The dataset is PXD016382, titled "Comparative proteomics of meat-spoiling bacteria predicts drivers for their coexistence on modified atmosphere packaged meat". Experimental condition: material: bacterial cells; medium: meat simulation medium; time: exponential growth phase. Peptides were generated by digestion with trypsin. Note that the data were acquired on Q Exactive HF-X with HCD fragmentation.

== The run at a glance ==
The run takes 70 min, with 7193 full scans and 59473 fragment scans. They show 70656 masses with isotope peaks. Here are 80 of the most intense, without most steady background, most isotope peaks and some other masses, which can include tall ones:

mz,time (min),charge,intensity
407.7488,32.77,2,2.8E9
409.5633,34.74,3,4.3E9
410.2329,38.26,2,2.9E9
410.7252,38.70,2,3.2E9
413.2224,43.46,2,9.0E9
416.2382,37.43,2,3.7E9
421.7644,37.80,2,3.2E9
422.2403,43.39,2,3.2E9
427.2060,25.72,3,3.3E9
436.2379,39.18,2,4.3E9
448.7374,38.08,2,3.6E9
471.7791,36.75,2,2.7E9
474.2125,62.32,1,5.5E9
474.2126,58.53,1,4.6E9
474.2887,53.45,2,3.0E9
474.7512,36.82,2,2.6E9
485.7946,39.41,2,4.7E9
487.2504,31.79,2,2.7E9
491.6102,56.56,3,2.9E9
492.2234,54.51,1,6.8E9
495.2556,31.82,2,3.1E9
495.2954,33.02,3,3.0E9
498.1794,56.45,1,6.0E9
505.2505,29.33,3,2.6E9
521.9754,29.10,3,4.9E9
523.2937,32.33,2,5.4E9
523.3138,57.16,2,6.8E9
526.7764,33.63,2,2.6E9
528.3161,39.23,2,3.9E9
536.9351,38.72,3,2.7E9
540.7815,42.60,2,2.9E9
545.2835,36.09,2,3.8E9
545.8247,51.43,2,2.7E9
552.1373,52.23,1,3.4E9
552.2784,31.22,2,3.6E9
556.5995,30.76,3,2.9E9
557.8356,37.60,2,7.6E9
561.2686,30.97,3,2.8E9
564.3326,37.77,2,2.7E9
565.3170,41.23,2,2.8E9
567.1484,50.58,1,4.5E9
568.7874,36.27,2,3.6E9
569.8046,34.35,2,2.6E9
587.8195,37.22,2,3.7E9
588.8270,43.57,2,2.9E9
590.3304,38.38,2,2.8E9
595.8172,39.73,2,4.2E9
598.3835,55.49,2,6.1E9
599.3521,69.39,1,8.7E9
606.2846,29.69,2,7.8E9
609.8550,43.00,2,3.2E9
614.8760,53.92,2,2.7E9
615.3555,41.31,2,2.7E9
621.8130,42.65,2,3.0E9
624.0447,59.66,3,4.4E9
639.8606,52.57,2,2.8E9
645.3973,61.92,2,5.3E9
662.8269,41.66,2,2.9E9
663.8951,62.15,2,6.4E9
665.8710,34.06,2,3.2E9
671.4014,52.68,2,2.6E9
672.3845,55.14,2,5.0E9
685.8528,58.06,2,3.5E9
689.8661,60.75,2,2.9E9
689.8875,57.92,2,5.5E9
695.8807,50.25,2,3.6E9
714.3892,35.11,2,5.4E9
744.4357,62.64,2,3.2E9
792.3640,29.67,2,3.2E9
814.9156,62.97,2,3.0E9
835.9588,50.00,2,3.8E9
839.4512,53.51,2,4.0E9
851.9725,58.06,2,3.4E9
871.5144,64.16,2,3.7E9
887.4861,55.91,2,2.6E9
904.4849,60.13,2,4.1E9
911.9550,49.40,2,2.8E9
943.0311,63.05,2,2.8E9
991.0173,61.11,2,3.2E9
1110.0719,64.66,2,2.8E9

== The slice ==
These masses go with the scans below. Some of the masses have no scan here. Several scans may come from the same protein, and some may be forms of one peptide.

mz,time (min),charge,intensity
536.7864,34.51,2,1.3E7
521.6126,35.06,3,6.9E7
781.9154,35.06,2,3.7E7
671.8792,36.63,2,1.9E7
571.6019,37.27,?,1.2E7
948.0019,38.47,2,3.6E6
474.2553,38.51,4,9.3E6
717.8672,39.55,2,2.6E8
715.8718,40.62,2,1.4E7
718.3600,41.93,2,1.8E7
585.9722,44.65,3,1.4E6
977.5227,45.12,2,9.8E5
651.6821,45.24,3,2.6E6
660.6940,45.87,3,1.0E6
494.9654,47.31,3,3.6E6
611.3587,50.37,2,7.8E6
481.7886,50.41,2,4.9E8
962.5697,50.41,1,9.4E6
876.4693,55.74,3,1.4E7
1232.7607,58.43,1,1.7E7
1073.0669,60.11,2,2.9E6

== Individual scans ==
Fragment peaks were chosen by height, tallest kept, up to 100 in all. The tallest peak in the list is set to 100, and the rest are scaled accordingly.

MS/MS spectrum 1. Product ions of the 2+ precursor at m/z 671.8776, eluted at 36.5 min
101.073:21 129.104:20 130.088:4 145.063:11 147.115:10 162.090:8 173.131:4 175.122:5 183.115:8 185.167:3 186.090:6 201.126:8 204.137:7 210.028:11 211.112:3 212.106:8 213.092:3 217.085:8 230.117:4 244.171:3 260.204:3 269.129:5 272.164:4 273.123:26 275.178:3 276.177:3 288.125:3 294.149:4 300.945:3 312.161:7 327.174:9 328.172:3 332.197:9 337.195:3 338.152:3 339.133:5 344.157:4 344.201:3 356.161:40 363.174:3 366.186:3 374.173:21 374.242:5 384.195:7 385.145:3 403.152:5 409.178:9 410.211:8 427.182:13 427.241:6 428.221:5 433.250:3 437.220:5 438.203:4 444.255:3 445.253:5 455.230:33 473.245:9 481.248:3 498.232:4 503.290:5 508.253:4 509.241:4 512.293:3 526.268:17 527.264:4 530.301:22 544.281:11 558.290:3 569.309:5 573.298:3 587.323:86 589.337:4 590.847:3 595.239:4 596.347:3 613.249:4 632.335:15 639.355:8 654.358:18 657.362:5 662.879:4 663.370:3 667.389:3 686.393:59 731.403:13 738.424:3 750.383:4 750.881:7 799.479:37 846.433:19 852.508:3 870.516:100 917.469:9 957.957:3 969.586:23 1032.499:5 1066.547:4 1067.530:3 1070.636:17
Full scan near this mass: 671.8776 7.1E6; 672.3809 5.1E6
Peak labels:
147.115  y1
204.137  y2
275.178  y3
332.197  y4
433.250  y5
530.301  y6
587.323  y7
686.393  y8
799.479  y9
870.516  y10
969.586  y11
1070.636  y12
145.063  b2
273.123  b3
374.173  b4
473.245  b5
544.281  b6
657.362  b7
129.104  y1-H2O
130.088  y1-NH3
512.293  y6-H2O
569.309  y7-H2O
852.508  y10-H2O
590.847  y13-H2O++
356.161  b4-H2O
455.230  b5-H2O
526.268  b6-H2O
639.355  b7-H2O
738.424  b8-H2O
662.879  prec-H2O++
663.370  prec-NH3++
173.131  internal TV-CO
183.115  internal TV-H2O
186.090  internal GQ
201.126  internal TV
212.106  internal QT-H2O
230.117  internal QT
272.164  internal TVA
327.174  internal PTGA
384.195  internal PTGAG
101.073  imm Q
Best hit: SGQTVAIVGPTGAGK
ID confidence: very strong, 99%
Alternative assignments: n/a

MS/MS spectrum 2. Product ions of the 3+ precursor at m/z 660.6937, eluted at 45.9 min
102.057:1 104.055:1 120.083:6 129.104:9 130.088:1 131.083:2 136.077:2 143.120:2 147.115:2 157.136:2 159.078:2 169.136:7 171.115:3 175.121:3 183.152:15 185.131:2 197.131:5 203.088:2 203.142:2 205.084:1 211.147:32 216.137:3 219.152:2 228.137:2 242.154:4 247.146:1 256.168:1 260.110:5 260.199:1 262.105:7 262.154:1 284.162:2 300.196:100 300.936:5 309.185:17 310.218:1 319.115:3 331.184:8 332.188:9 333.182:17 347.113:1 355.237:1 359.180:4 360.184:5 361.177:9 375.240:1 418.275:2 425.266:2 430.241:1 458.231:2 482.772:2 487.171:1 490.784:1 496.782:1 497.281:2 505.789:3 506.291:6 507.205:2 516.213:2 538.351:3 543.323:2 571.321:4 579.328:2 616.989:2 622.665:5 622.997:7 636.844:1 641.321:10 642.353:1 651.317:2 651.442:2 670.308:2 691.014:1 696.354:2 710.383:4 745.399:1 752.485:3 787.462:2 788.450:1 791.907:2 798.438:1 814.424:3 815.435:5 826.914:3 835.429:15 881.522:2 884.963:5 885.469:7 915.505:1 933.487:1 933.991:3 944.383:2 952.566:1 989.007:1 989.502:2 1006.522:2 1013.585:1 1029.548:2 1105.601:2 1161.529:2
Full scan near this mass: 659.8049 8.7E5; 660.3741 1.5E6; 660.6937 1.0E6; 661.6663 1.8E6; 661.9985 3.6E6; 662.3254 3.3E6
Peak labels:
175.121  y1
262.154  y2
375.240  y3
787.462  y7
915.505  y8
1029.548  y9
579.328  y10++
636.844  y11++
710.383  y12++
791.907  y13++
835.429  y14++
884.963  y15++
933.487  y16++
622.665  y16+++
211.147  b2
310.218  b3
642.353  y6-NH3
826.914  y14-NH3++
183.152  a2
284.162  internal PVS
120.083  imm F
136.077  imm Y
622.997  y16+++ isotope
885.469  y15++ isotope
933.991  y16++ isotope
Best hit: LPVSYFDKNQQGNILSR picked at isotope +1
ID confidence: very strong, 99%
Alternative assignments: n/a

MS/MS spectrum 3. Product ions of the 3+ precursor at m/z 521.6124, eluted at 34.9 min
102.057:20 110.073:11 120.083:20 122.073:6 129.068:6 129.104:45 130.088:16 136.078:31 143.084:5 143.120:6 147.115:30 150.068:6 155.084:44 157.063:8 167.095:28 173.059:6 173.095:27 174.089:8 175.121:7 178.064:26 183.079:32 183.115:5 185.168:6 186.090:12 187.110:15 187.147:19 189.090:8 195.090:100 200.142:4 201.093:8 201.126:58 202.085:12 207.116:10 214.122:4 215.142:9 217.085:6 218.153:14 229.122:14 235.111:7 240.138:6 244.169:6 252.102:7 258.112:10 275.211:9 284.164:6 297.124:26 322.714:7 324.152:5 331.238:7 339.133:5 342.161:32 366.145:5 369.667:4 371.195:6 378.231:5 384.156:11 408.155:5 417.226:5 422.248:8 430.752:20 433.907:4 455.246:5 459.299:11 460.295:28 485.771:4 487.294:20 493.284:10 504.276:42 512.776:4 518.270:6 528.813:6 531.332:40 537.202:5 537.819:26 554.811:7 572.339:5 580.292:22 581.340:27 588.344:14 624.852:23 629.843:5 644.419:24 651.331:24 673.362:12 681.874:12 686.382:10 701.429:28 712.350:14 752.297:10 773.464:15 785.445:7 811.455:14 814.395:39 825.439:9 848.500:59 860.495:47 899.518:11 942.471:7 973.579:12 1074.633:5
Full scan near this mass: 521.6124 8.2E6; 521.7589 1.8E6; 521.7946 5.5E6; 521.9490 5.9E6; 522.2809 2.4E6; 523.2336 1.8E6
Peak labels:
147.115  y1
275.211  y2
460.295  y4
531.332  y5
644.419  y6
322.714  y6++
773.464  y7
860.495  y8
430.752  y8++
973.579  y9
487.294  y9++
1074.633  y10
537.819  y10++
581.340  y11++
624.852  y12++
681.874  y13++
129.104  y1-H2O
130.088  y1-NH3
378.231  y7-H2O++
528.813  y10-H2O++
673.362  y13-NH3++
183.079  b2-H2O
297.124  b3-H2O
384.156  b4-H2O
102.057  a1
173.095  a2
371.195  internal ELAG
Best hit: EANSSTLSELAGQKK
ID confidence: very strong, 99%
Alternative assignments: n/a
Likely also present: GHFIEGALAK, 2+, precursor 521.79. Ions: b2 195.090, y2 218.153, y3 331.238, b3 342.161, b4 455.246, y5 459.299, y6 588.344, y7 701.429, b7 712.350, b8 825.439, y8 848.500

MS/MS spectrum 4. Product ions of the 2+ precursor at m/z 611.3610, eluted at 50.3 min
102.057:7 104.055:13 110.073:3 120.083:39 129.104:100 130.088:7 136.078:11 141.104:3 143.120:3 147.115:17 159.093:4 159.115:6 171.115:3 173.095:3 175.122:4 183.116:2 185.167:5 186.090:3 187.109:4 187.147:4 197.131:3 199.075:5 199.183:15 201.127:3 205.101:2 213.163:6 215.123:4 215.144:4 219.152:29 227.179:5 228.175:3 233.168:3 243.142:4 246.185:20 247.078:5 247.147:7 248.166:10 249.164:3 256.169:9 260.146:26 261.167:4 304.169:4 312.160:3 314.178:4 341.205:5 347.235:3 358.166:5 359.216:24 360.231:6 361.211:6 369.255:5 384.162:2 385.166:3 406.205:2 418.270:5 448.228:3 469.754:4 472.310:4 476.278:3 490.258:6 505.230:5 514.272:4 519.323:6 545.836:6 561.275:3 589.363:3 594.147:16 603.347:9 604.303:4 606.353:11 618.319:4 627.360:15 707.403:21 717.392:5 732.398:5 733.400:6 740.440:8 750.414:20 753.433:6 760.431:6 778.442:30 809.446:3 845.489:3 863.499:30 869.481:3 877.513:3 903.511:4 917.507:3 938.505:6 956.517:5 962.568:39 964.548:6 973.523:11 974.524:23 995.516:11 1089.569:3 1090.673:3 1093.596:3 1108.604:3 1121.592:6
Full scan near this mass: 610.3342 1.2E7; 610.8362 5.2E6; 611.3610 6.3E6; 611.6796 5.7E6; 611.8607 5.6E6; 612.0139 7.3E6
Peak labels:
147.115  y1
246.185  y2
361.211  y3
490.258  y4
603.347  y5
750.414  y6
863.499  y7
962.568  y8
1090.673  y9
545.836  y9++
260.146  b2
359.216  b3
129.104  y1-H2O
130.088  y1-NH3
228.175  y2-H2O
732.398  y6-H2O
845.489  y7-H2O
341.205  b3-H2O
358.166  internal LED
360.231  internal VIF
102.057  imm E
104.055  imm M
120.083  imm F
Best hit: MKVIFLEDVK
ID confidence: very strong, 99%
Alternative assignments: n/a
Likely also present: ANKAELIESVATSTGLTK, 3+, precursor 611.68. Ions: b2 186.090, y4 418.270, b5 514.272, y5 519.323, y6 606.353, y7 707.403, b7 740.440, y8 778.442, b8 869.481, y9 877.513, b9 956.517, y10 964.548, y11 1093.596

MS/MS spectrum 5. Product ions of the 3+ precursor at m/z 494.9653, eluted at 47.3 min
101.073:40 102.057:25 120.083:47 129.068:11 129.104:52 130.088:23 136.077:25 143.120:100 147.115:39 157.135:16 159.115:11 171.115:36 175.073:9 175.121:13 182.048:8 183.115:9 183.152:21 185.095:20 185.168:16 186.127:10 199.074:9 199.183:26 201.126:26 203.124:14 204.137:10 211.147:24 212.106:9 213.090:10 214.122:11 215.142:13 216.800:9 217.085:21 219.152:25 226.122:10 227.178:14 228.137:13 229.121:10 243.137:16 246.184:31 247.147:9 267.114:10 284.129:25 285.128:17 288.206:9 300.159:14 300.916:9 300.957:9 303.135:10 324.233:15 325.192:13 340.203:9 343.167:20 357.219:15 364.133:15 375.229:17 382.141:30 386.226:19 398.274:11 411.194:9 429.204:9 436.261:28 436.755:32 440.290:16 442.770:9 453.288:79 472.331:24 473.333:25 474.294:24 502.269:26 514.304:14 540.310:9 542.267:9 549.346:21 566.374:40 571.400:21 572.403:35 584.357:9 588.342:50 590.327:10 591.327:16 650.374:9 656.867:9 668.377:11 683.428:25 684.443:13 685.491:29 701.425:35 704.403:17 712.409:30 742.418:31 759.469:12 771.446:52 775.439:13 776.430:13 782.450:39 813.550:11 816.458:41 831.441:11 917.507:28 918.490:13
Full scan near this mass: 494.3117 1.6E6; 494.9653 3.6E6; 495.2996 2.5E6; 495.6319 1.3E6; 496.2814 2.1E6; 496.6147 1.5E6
Peak labels:
147.115  y1
246.184  y2
375.229  y3
474.294  y4
588.342  y5
701.425  y6
816.458  y7
917.507  y8
340.203  b3
453.288  b4
566.374  b5
782.450  b7
129.104  y1-H2O
130.088  y1-NH3
357.219  y3-H2O
226.122  b2-NH3
436.261  b4-NH3
549.346  b5-NH3
324.233  internal PLI
325.192  internal NPL
343.167  internal DLN
540.310  internal PLITD
102.057  imm E
Best hit: KNPLITDLNVEVK
ID confidence: very strong, 99%
Alternative assignments: n/a

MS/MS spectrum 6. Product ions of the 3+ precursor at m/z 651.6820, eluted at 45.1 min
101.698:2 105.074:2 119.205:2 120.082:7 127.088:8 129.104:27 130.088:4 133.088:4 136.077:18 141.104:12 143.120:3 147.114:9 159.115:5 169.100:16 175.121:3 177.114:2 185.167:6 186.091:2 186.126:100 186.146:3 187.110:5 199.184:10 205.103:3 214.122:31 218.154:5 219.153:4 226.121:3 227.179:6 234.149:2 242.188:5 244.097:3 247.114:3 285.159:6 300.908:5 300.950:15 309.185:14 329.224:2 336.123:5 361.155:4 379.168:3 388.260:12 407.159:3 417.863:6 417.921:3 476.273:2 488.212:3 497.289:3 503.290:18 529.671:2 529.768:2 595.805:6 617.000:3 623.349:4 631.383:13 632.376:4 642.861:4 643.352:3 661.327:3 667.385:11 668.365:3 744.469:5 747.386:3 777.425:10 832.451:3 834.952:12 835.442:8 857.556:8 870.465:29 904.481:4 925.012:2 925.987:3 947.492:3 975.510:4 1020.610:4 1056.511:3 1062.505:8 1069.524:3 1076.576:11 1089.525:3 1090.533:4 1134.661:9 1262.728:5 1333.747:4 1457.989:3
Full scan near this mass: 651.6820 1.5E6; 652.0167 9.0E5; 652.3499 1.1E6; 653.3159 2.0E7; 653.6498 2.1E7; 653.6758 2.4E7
Peak labels:
147.114  y1
218.154  y2
388.260  y4
503.290  y5
631.383  y6
744.469  y7
857.556  y8
1020.610  y9
1134.661  y10
1262.728  y11
1333.747  y12
667.385  y12++
777.425  y14++
834.952  y15++
870.465  y16++
214.122  b2
285.159  b3
129.104  y1-H2O
130.088  y1-NH3
623.349  y11-NH3++
186.126  a2
199.184  internal LI-CO
227.179  internal LI
242.188  internal IK
244.097  internal ADG
336.123  internal DGY
407.159  internal ADGY
136.077  imm Y
Best hit: NVADGYAQNYLIKN(deam)GLAK
ID confidence: very strong, 99%
Alternative assignments: n/a

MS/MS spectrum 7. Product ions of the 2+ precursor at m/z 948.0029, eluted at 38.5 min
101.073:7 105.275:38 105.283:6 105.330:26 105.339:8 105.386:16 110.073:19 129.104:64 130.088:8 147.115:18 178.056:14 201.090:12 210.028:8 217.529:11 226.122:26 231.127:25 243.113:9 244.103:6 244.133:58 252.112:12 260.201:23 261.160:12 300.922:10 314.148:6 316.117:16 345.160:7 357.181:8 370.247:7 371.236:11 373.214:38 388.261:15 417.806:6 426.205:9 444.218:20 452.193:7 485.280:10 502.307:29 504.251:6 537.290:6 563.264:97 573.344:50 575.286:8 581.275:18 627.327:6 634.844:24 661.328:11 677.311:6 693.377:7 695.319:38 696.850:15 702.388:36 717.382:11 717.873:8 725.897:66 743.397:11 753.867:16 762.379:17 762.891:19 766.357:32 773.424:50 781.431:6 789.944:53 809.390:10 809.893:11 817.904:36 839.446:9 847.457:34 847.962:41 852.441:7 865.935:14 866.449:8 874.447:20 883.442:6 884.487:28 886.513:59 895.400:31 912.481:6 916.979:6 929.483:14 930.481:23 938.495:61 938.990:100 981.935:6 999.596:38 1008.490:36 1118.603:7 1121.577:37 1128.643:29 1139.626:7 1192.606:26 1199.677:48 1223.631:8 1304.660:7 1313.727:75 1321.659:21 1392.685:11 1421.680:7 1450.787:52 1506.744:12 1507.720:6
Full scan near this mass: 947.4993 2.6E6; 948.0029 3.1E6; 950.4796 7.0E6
Peak labels:
147.115  y1
260.201  y2
388.261  y3
502.307  y4
573.344  y5
702.388  y6
773.424  y7
886.513  y8
999.596  y9
1128.643  y10
1199.677  y11
1313.727  y12
1450.787  y13
725.897  y13++
789.944  y14++
847.457  y15++
201.090  b2
316.117  b3
444.218  b4
581.275  b5
695.319  b6
766.357  b7
895.400  b8
1008.490  b9
1121.577  b10
1192.606  b11
1321.659  b12
661.328  b12++
1392.685  b13
696.850  b13++
1506.744  b14
753.867  b14++
817.904  b15++
874.447  b16++
129.104  y1-H2O
130.088  y1-NH3
370.247  y3-H2O
371.236  y3-NH3
485.280  y4-NH3
717.382  y13-NH3++
781.431  y14-NH3++
426.205  b4-H2O
563.264  b5-H2O
677.311  b6-H2O
809.390  b15-NH3++
865.935  b16-NH3++
938.495  prec-H2O++
938.990  prec-NH3++
243.113  internal NQ
244.133  internal DK
252.112  internal HN
314.148  internal ANQ
452.193  internal HNAE
101.073  imm Q
110.073  imm H
809.893  b15-NH3++ isotope
847.962  y15++ isotope
Best hit: AEDKHNAEILAEANQLK picked at isotope +1
ID confidence: very strong, 99%
Alternative assignments: n/a

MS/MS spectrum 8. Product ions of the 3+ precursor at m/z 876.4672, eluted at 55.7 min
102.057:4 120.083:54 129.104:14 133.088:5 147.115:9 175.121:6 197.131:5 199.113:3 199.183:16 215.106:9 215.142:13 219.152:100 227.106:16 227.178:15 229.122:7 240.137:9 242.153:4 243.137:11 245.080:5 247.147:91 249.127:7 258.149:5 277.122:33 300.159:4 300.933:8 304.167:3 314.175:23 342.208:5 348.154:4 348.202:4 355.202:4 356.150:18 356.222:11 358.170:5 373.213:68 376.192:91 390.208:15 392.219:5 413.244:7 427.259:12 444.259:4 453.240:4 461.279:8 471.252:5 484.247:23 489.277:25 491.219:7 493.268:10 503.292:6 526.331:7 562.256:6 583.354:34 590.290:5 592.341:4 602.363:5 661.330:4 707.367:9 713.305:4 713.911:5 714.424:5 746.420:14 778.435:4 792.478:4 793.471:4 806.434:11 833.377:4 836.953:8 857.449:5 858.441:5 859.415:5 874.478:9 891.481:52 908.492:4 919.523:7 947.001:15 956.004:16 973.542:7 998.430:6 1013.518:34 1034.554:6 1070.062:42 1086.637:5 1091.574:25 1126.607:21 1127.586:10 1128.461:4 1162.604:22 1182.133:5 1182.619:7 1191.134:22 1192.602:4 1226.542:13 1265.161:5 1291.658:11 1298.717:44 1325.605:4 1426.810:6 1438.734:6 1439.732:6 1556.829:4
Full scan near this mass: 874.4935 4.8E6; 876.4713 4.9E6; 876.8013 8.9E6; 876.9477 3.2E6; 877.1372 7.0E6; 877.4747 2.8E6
Peak labels:
147.115  y1
373.213  y3
583.354  y5
746.420  y6
874.478  y7
973.542  y8
1086.637  y9
1298.717  y11
1426.810  y12
713.911  y12++
778.435  y13++
891.481  y15++
956.004  y16++
1013.518  y17++
1070.062  y18++
1126.607  y19++
1191.134  y20++
247.147  b2
376.192  b3
489.277  b4
602.363  b5
129.104  y1-H2O
258.149  y2-H2O
355.202  y3-H2O
857.449  y7-NH3
947.001  y16-H2O++
1182.619  y20-NH3++
219.152  a2
461.279  a4
199.183  internal IL-CO
215.142  internal EI-CO
227.106  internal EP
227.178  internal IL
229.122  internal LD
243.137  internal EI
245.080  internal DE
249.127  internal FE-CO
277.122  internal FE
342.208  internal ILD
356.150  internal EPE
356.222  internal EIL
390.208  internal FEI
471.252  internal EILD
484.247  internal PEEK
503.292  internal FEIL
102.057  imm E
120.083  imm F
Best hit: VFEILDEPEEKPDLVQYPLPEK
ID confidence: very strong, 99%
Alternative assignments: n/a
Likely also present: VDVFEAGDIVDVTGTSK, 2+, precursor 876.45. Ions: b2 215.106, b3 314.175, y4 392.219, y5 493.268, b5 590.290, y6 592.341, b6 661.330, y7 707.367, y8 806.434, b8 833.377, y9 919.523, y10 1034.554, y11 1091.574, y12 1162.604, y13 1291.658, y14 1438.734

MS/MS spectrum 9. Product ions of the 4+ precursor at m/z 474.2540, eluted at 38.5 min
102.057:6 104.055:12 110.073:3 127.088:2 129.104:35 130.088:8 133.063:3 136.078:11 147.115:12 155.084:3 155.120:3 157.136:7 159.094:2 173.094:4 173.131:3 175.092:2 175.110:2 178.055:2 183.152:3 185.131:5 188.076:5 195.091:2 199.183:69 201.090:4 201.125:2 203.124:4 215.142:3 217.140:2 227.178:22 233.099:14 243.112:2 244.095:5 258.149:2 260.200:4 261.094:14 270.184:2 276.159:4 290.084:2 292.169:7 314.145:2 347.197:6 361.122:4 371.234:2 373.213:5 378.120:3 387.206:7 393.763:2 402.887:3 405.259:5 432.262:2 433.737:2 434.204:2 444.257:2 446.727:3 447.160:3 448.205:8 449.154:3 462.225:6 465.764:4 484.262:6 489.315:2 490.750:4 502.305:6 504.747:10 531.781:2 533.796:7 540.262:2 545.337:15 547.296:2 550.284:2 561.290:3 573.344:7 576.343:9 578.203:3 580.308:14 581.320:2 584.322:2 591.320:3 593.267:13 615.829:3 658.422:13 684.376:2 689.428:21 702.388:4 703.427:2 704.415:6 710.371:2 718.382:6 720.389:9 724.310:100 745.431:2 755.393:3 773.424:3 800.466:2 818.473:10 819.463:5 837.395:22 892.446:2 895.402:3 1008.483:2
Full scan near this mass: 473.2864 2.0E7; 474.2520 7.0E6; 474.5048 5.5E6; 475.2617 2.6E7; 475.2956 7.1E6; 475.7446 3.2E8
Peak labels:
147.115  y1
260.200  y2
502.305  y4
573.344  y5
702.388  y6
773.424  y7
484.262  y13+++
201.090  b2
895.402  b8
448.205  b8++
1008.483  b9
504.747  b9++
561.290  b10++
129.104  y1-H2O
130.088  y1-NH3
371.234  y3-NH3
684.376  y6-H2O
173.094  a2
102.057  imm E
110.073  imm H
Best hit: AEDKHNAEILAEANQLK
ID confidence: strong, 90%
Alternative assignments: n/a

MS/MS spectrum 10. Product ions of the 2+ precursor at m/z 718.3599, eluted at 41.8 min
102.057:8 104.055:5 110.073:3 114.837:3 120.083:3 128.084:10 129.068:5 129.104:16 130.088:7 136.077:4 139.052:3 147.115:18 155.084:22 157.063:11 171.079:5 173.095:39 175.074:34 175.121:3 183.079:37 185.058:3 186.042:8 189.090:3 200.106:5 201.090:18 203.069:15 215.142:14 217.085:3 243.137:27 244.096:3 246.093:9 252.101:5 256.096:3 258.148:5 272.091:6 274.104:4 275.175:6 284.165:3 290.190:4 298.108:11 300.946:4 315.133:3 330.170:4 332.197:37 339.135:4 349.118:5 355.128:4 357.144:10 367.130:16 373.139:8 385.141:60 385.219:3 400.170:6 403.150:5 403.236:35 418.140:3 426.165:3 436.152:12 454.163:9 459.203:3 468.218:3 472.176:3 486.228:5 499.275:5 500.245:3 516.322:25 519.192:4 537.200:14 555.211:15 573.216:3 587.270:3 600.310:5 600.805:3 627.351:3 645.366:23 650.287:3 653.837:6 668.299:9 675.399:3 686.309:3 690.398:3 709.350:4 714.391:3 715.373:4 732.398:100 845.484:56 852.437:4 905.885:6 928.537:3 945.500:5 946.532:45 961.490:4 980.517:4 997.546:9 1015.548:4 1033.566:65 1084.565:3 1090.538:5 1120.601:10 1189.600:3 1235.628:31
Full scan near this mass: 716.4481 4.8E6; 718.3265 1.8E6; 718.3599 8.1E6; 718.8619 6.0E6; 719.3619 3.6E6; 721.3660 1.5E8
Peak labels:
147.115  y1
275.175  y2
332.197  y3
403.236  y4
516.322  y5
645.366  y6
732.398  y7
845.484  y8
946.532  y9
1033.566  y10
1120.601  y11
1235.628  y12
653.837  y13++
201.090  b2
403.150  b4
129.104  y1-H2O
130.088  y1-NH3
258.148  y2-NH3
627.351  y6-H2O
714.391  y7-H2O
715.373  y7-NH3
1015.548  y10-H2O
183.079  b2-H2O
298.108  b3-H2O
385.141  b4-H2O
472.176  b5-H2O
686.309  b7-H2O
102.057  a1
173.095  a2
709.350  prec-H2O++
129.068  internal AG
157.063  internal SS-H2O
171.079  internal ST-H2O
175.074  internal SS
185.058  internal N(deam)S-H2O
189.090  internal ST
203.069  internal N(deam)S
215.142  internal TL
217.085  internal SE
243.137  internal EL
330.170  internal LSE
Best hit: EAN(deam)SSTLSELAGQK
ID confidence: very strong, 99%
Alternative assignments: n/a

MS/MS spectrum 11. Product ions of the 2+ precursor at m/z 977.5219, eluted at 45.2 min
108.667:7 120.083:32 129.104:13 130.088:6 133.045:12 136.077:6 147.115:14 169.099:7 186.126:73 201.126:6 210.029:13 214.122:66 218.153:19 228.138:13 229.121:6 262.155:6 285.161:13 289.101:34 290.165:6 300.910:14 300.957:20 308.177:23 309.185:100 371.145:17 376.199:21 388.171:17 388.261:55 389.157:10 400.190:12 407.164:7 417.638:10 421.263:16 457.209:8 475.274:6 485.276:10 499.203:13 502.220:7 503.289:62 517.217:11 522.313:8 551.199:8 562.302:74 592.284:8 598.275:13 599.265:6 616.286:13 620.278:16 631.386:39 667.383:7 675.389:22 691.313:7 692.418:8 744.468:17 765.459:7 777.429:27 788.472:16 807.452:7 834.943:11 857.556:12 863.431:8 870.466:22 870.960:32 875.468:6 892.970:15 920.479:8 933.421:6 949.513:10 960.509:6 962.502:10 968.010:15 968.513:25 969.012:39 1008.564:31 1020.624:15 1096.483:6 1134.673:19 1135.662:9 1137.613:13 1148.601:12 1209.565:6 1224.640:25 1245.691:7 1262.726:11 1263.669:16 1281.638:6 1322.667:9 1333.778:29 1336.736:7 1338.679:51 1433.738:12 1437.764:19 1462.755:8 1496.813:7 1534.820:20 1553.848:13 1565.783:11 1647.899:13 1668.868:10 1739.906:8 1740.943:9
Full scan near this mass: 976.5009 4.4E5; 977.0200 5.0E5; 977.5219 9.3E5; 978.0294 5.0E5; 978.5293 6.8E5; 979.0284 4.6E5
Peak labels:
147.115  y1
218.153  y2
388.261  y4
503.289  y5
631.386  y6
744.468  y7
857.556  y8
1020.624  y9
1134.673  y10
1262.726  y11
1333.778  y12
667.383  y12++
1496.813  y13
1553.848  y14
777.429  y14++
1668.868  y15
834.943  y15++
1739.906  y16
870.466  y16++
214.122  b2
285.161  b3
400.190  b4
457.209  b5
620.278  b6
691.313  b7
933.421  b9
1096.483  b10
1209.565  b11
1322.667  b12
1565.783  b14
129.104  y1-H2O
130.088  y1-NH3
201.126  y2-NH3
1245.691  y11-NH3
1433.738  b13-NH3
186.126  a2
592.284  a6
968.010  prec-H2O++
968.513  prec-NH3++
407.164  internal ADGY
136.077  imm Y
870.960  y16++ isotope
969.012  prec-NH3++ isotope
Best hit: NVADGYAQNYLIKN(deam)GLAK picked at isotope +1
ID confidence: strong, 90%
Alternative assignments: n/a

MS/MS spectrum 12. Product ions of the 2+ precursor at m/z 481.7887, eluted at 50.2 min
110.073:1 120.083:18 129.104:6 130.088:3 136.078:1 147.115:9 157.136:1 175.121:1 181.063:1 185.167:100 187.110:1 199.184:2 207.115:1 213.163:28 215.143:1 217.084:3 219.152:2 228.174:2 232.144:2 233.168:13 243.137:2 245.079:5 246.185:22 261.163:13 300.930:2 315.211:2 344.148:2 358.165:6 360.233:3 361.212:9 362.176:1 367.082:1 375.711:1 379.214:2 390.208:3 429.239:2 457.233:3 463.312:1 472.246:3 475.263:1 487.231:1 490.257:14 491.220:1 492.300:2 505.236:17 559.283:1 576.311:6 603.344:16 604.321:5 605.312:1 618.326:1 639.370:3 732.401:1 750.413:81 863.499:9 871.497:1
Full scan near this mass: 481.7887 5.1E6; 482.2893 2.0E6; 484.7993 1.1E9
Relative to scan 4, the neutral mass is about 259.14 Da lighter. Recurring here: scan 4's y1, y2, y3, y4, y5, y6 and y7.
Peak labels:
147.115  y1
246.185  y2
361.212  y3
490.257  y4
603.344  y5
750.413  y6
375.711  y6++
863.499  y7
213.163  b2
360.233  b3
129.104  y1-H2O
130.088  y1-NH3
228.174  y2-H2O
472.246  y4-H2O
732.401  y6-H2O
185.167  a2
215.143  internal LE-CO
217.084  internal ED-CO
233.168  internal IF-CO
243.137  internal LE
245.079  internal ED
261.163  internal IF
344.148  internal EDV
358.165  internal LED
390.208  internal FLE
457.233  internal LEDV
505.236  internal FLED
120.083  imm F
Best hit: VIFLEDVK
ID confidence: very strong, 99%
Alternative assignments: n/a

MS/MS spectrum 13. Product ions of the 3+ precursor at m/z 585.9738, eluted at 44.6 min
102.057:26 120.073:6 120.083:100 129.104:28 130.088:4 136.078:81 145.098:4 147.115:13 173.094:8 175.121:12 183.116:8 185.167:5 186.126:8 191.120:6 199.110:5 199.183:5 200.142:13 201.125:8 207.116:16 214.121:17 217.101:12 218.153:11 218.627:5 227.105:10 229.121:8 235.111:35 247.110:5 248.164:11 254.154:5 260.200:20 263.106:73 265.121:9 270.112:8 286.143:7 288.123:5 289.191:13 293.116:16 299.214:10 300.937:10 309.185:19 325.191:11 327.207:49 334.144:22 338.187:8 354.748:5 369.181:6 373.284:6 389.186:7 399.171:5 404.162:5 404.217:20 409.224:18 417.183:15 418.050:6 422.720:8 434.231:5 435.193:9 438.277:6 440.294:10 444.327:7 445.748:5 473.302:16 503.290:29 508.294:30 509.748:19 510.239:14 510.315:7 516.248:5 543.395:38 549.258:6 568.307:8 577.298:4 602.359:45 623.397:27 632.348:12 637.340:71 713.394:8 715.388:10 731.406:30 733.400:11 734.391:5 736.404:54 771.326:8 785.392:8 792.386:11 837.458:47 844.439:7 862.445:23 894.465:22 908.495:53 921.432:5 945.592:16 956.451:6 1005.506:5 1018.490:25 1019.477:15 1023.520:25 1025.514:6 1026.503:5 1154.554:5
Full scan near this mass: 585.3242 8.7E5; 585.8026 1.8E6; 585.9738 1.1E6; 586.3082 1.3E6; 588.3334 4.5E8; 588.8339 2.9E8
Peak labels:
147.115  y1
218.153  y2
289.191  y3
145.098  y3++
404.217  y4
503.290  y5
602.359  y6
731.406  y7
894.465  y8
1023.520  y9
632.348  b6
733.400  b7
862.445  b8
1025.514  b9
1154.554  b10
129.104  y1-H2O
130.088  y1-NH3
200.142  y2-H2O
201.125  y2-NH3
713.394  y7-H2O
1005.506  y9-H2O
715.388  b7-H2O
844.439  b8-H2O
422.720  b8-H2O++
270.112  internal DAT-H2O
286.143  internal VDA
288.123  internal DAT
299.214  internal GKL
102.057  imm E
120.083  imm F
136.078  imm Y
Best hit: FGKLDATEYEVVDAAK
ID confidence: very strong, 99%
Alternative assignments: n/a
Likely also present: FDATVEVAYR, 2+, precursor 585.80. Ions: y1 175.121, b2 263.106, b3 334.144, y2 338.187, y3 409.224, b4 435.193, y4 508.294, y5 637.340, y6 736.404, y7 837.458, y8 908.495

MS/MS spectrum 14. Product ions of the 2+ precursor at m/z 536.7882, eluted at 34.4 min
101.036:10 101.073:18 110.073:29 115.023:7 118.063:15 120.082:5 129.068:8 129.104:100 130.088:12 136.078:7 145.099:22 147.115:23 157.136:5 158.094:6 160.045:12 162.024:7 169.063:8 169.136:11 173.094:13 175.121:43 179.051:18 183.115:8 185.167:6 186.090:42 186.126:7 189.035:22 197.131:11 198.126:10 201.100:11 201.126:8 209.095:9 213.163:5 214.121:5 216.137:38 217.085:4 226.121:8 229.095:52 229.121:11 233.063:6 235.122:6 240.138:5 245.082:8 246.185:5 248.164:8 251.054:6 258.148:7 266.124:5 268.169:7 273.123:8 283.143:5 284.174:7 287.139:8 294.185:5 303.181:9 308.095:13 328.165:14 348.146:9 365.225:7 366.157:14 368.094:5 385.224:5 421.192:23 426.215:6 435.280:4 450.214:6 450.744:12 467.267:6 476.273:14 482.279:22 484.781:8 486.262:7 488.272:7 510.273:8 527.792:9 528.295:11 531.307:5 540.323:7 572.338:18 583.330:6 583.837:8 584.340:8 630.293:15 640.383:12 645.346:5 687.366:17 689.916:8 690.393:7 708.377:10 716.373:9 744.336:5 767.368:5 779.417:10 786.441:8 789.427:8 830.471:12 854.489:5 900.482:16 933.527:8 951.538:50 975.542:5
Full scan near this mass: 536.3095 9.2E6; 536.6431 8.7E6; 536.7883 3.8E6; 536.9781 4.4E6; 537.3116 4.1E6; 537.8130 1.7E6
Peak labels:
175.121  y1
435.280  y3
572.338  y4
687.366  y5
786.441  y6
900.482  y7
450.744  y7++
486.262  y8++
173.094  b2
287.139  b3
158.094  y1-NH3
145.099  a2
110.073  imm H
120.082  imm F
Best hit: TANVDHFIR
ID confidence: very strong, 99%
Alternative assignments: n/a

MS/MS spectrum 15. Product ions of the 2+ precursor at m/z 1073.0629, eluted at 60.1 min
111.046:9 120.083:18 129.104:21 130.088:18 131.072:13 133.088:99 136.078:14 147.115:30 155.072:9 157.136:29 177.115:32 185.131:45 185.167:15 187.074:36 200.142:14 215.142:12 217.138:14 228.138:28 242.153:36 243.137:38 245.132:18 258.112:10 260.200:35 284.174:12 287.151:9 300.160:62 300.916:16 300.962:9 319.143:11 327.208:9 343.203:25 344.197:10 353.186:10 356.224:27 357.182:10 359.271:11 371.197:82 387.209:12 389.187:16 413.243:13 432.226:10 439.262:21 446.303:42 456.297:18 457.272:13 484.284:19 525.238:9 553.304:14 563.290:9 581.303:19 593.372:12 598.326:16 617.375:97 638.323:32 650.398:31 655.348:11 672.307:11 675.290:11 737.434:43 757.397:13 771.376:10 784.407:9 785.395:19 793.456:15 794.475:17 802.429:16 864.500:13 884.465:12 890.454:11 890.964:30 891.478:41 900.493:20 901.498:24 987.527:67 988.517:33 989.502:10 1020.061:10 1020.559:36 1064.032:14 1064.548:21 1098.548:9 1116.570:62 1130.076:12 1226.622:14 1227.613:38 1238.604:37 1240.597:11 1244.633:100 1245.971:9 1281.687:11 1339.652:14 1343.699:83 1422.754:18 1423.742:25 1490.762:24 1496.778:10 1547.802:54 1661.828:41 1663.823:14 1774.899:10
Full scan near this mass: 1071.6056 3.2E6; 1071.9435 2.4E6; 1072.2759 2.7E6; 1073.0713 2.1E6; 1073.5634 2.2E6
Peak labels:
147.115  y1
260.200  y2
359.271  y3
446.303  y4
593.372  y5
650.398  y6
737.434  y7
900.493  y8
987.527  y9
1116.570  y10
1244.633  y11
1343.699  y12
1490.762  y13
1547.802  y14
1661.828  y15
185.131  b2
242.153  b3
371.197  b4
484.284  b5
598.326  b6
655.348  b7
802.429  b8
901.498  b9
129.104  y1-H2O
130.088  y1-NH3
1098.548  y10-H2O
1226.622  y11-H2O
353.186  b4-H2O
581.303  b6-NH3
638.323  b7-NH3
784.407  b8-H2O
785.395  b8-NH3
884.465  b9-NH3
1227.613  b12-H2O
157.136  a2
343.203  a4
1064.548  prec-NH3++
187.074  internal GE
200.142  internal LN-CO
215.142  internal EL-CO
228.138  internal LN
243.137  internal EL
258.112  internal QE
300.160  internal LGE
319.143  internal NGF
357.182  internal ELN
413.243  internal LGEL
120.083  imm F
136.078  imm Y
Best hit: ALGELNGFVQESYSGFSVIK
ID confidence: very strong, 99%
Alternative assignments: n/a

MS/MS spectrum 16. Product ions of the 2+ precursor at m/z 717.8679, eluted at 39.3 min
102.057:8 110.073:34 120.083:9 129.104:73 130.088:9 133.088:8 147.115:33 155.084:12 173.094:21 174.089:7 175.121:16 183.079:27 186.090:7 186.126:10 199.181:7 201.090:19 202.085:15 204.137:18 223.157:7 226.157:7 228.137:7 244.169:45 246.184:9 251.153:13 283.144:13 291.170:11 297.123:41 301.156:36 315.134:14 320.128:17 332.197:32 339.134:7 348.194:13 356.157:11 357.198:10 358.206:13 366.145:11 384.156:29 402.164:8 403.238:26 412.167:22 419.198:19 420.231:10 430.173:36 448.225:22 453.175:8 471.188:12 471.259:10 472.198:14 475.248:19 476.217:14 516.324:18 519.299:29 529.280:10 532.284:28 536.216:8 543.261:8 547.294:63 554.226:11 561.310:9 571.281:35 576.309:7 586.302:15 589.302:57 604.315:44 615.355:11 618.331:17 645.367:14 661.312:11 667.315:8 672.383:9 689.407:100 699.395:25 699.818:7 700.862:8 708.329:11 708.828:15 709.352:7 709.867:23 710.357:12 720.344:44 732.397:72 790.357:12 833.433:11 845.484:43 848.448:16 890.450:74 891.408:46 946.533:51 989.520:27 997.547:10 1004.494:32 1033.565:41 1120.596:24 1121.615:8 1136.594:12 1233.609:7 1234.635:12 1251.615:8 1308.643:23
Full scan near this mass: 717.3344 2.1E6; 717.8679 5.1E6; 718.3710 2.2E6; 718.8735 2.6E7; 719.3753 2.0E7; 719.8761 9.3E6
Relative to scan 10, the neutral mass is about 0.98 Da lighter. Recurring here: scan 10's y4, y5, y6, y7, y8, y9, y10 and y11. Moved by the same mass: that scan's b4 to 402.164, y12 to 1234.635.
Peak labels:
147.115  y1
332.197  y3
403.238  y4
516.324  y5
645.367  y6
732.397  y7
845.484  y8
946.533  y9
1033.565  y10
1120.596  y11
1234.635  y12
201.090  b2
315.134  b3
402.164  b4
129.104  y1-H2O
130.088  y1-NH3
183.079  b2-H2O
297.123  b3-H2O
384.156  b4-H2O
471.188  b5-H2O
102.057  a1
173.094  a2
709.352  prec-NH3++
Best hit: EANSSTLSELAGQK
ID confidence: very strong, 98%
Alternative assignments: n/a
Likely also present: EYHLTEADWNR, 2+, precursor 717.34. Ions: y1 175.121, y3 475.248, b4 543.261, y5 661.312, y6 790.357, y7 891.408, y8 1004.494

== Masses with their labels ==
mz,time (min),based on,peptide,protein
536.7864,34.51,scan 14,TANVDHFIR,ABC transporter ATP-binding protein/permease (A0AAW8R7M5)
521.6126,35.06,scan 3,EANSSTLSELAGQKK,rplI
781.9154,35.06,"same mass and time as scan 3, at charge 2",EANSSTLSELAGQKK,rplI
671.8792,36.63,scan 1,SGQTVAIVGPTGAGK,ABC transporter ATP-binding protein/permease (A0AAW8R7M5)
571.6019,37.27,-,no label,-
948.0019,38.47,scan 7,AEDKHNAEILAEANQLK picked at isotope +1,rplI
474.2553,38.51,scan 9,AEDKHNAEILAEANQLK,rplI
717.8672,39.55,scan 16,EANSSTLSELAGQK,rplI
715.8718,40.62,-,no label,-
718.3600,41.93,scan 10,EAN(deam)SSTLSELAGQK,rplI
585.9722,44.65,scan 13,FGKLDATEYEVVDAAK,ABC transporter ATP-binding protein/permease (A0AAW8R7M5)
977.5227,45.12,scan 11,NVADGYAQNYLIKN(deam)GLAK picked at isotope +1,rplI
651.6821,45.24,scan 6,NVADGYAQNYLIKN(deam)GLAK,rplI
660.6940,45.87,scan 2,LPVSYFDKNQQGNILSR picked at isotope +1,ABC transporter ATP-binding protein/permease (A0AAW8R7M5)
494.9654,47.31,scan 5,KNPLITDLNVEVK,ABC transporter ATP-binding protein/permease (A0AAW8R7M5)
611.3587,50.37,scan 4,MKVIFLEDVK,rplI
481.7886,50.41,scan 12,VIFLEDVK,rplI
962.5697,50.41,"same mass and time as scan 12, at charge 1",VIFLEDVK,rplI
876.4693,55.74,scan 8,VFEILDEPEEKPDLVQYPLPEK,ABC transporter ATP-binding protein/permease (A0AAW8R7M5)
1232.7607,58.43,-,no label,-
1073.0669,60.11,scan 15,ALGELNGFVQESYSGFSVIK,ABC transporter ATP-binding protein/permease (A0AAW8R7M5)

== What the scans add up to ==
- Scans 1, 2, 5, 8, 13, 14 and 15: 7 peptides of ABC transporter ATP-binding protein/permease (MX635_04780, A0AAW8R7M5). These scans cover residues 118-134, 206-225, 325-346, 363-390 and 447-471 of its 592 residues.
- Scans 3, 4, 6, 7, 9, 10, 11, 12 and 16: 6 peptides of Large ribosomal subunit protein bL9 (rplI, A0A5F0N325). These scans cover residues 1-10 and 20-69 of its 151 residues.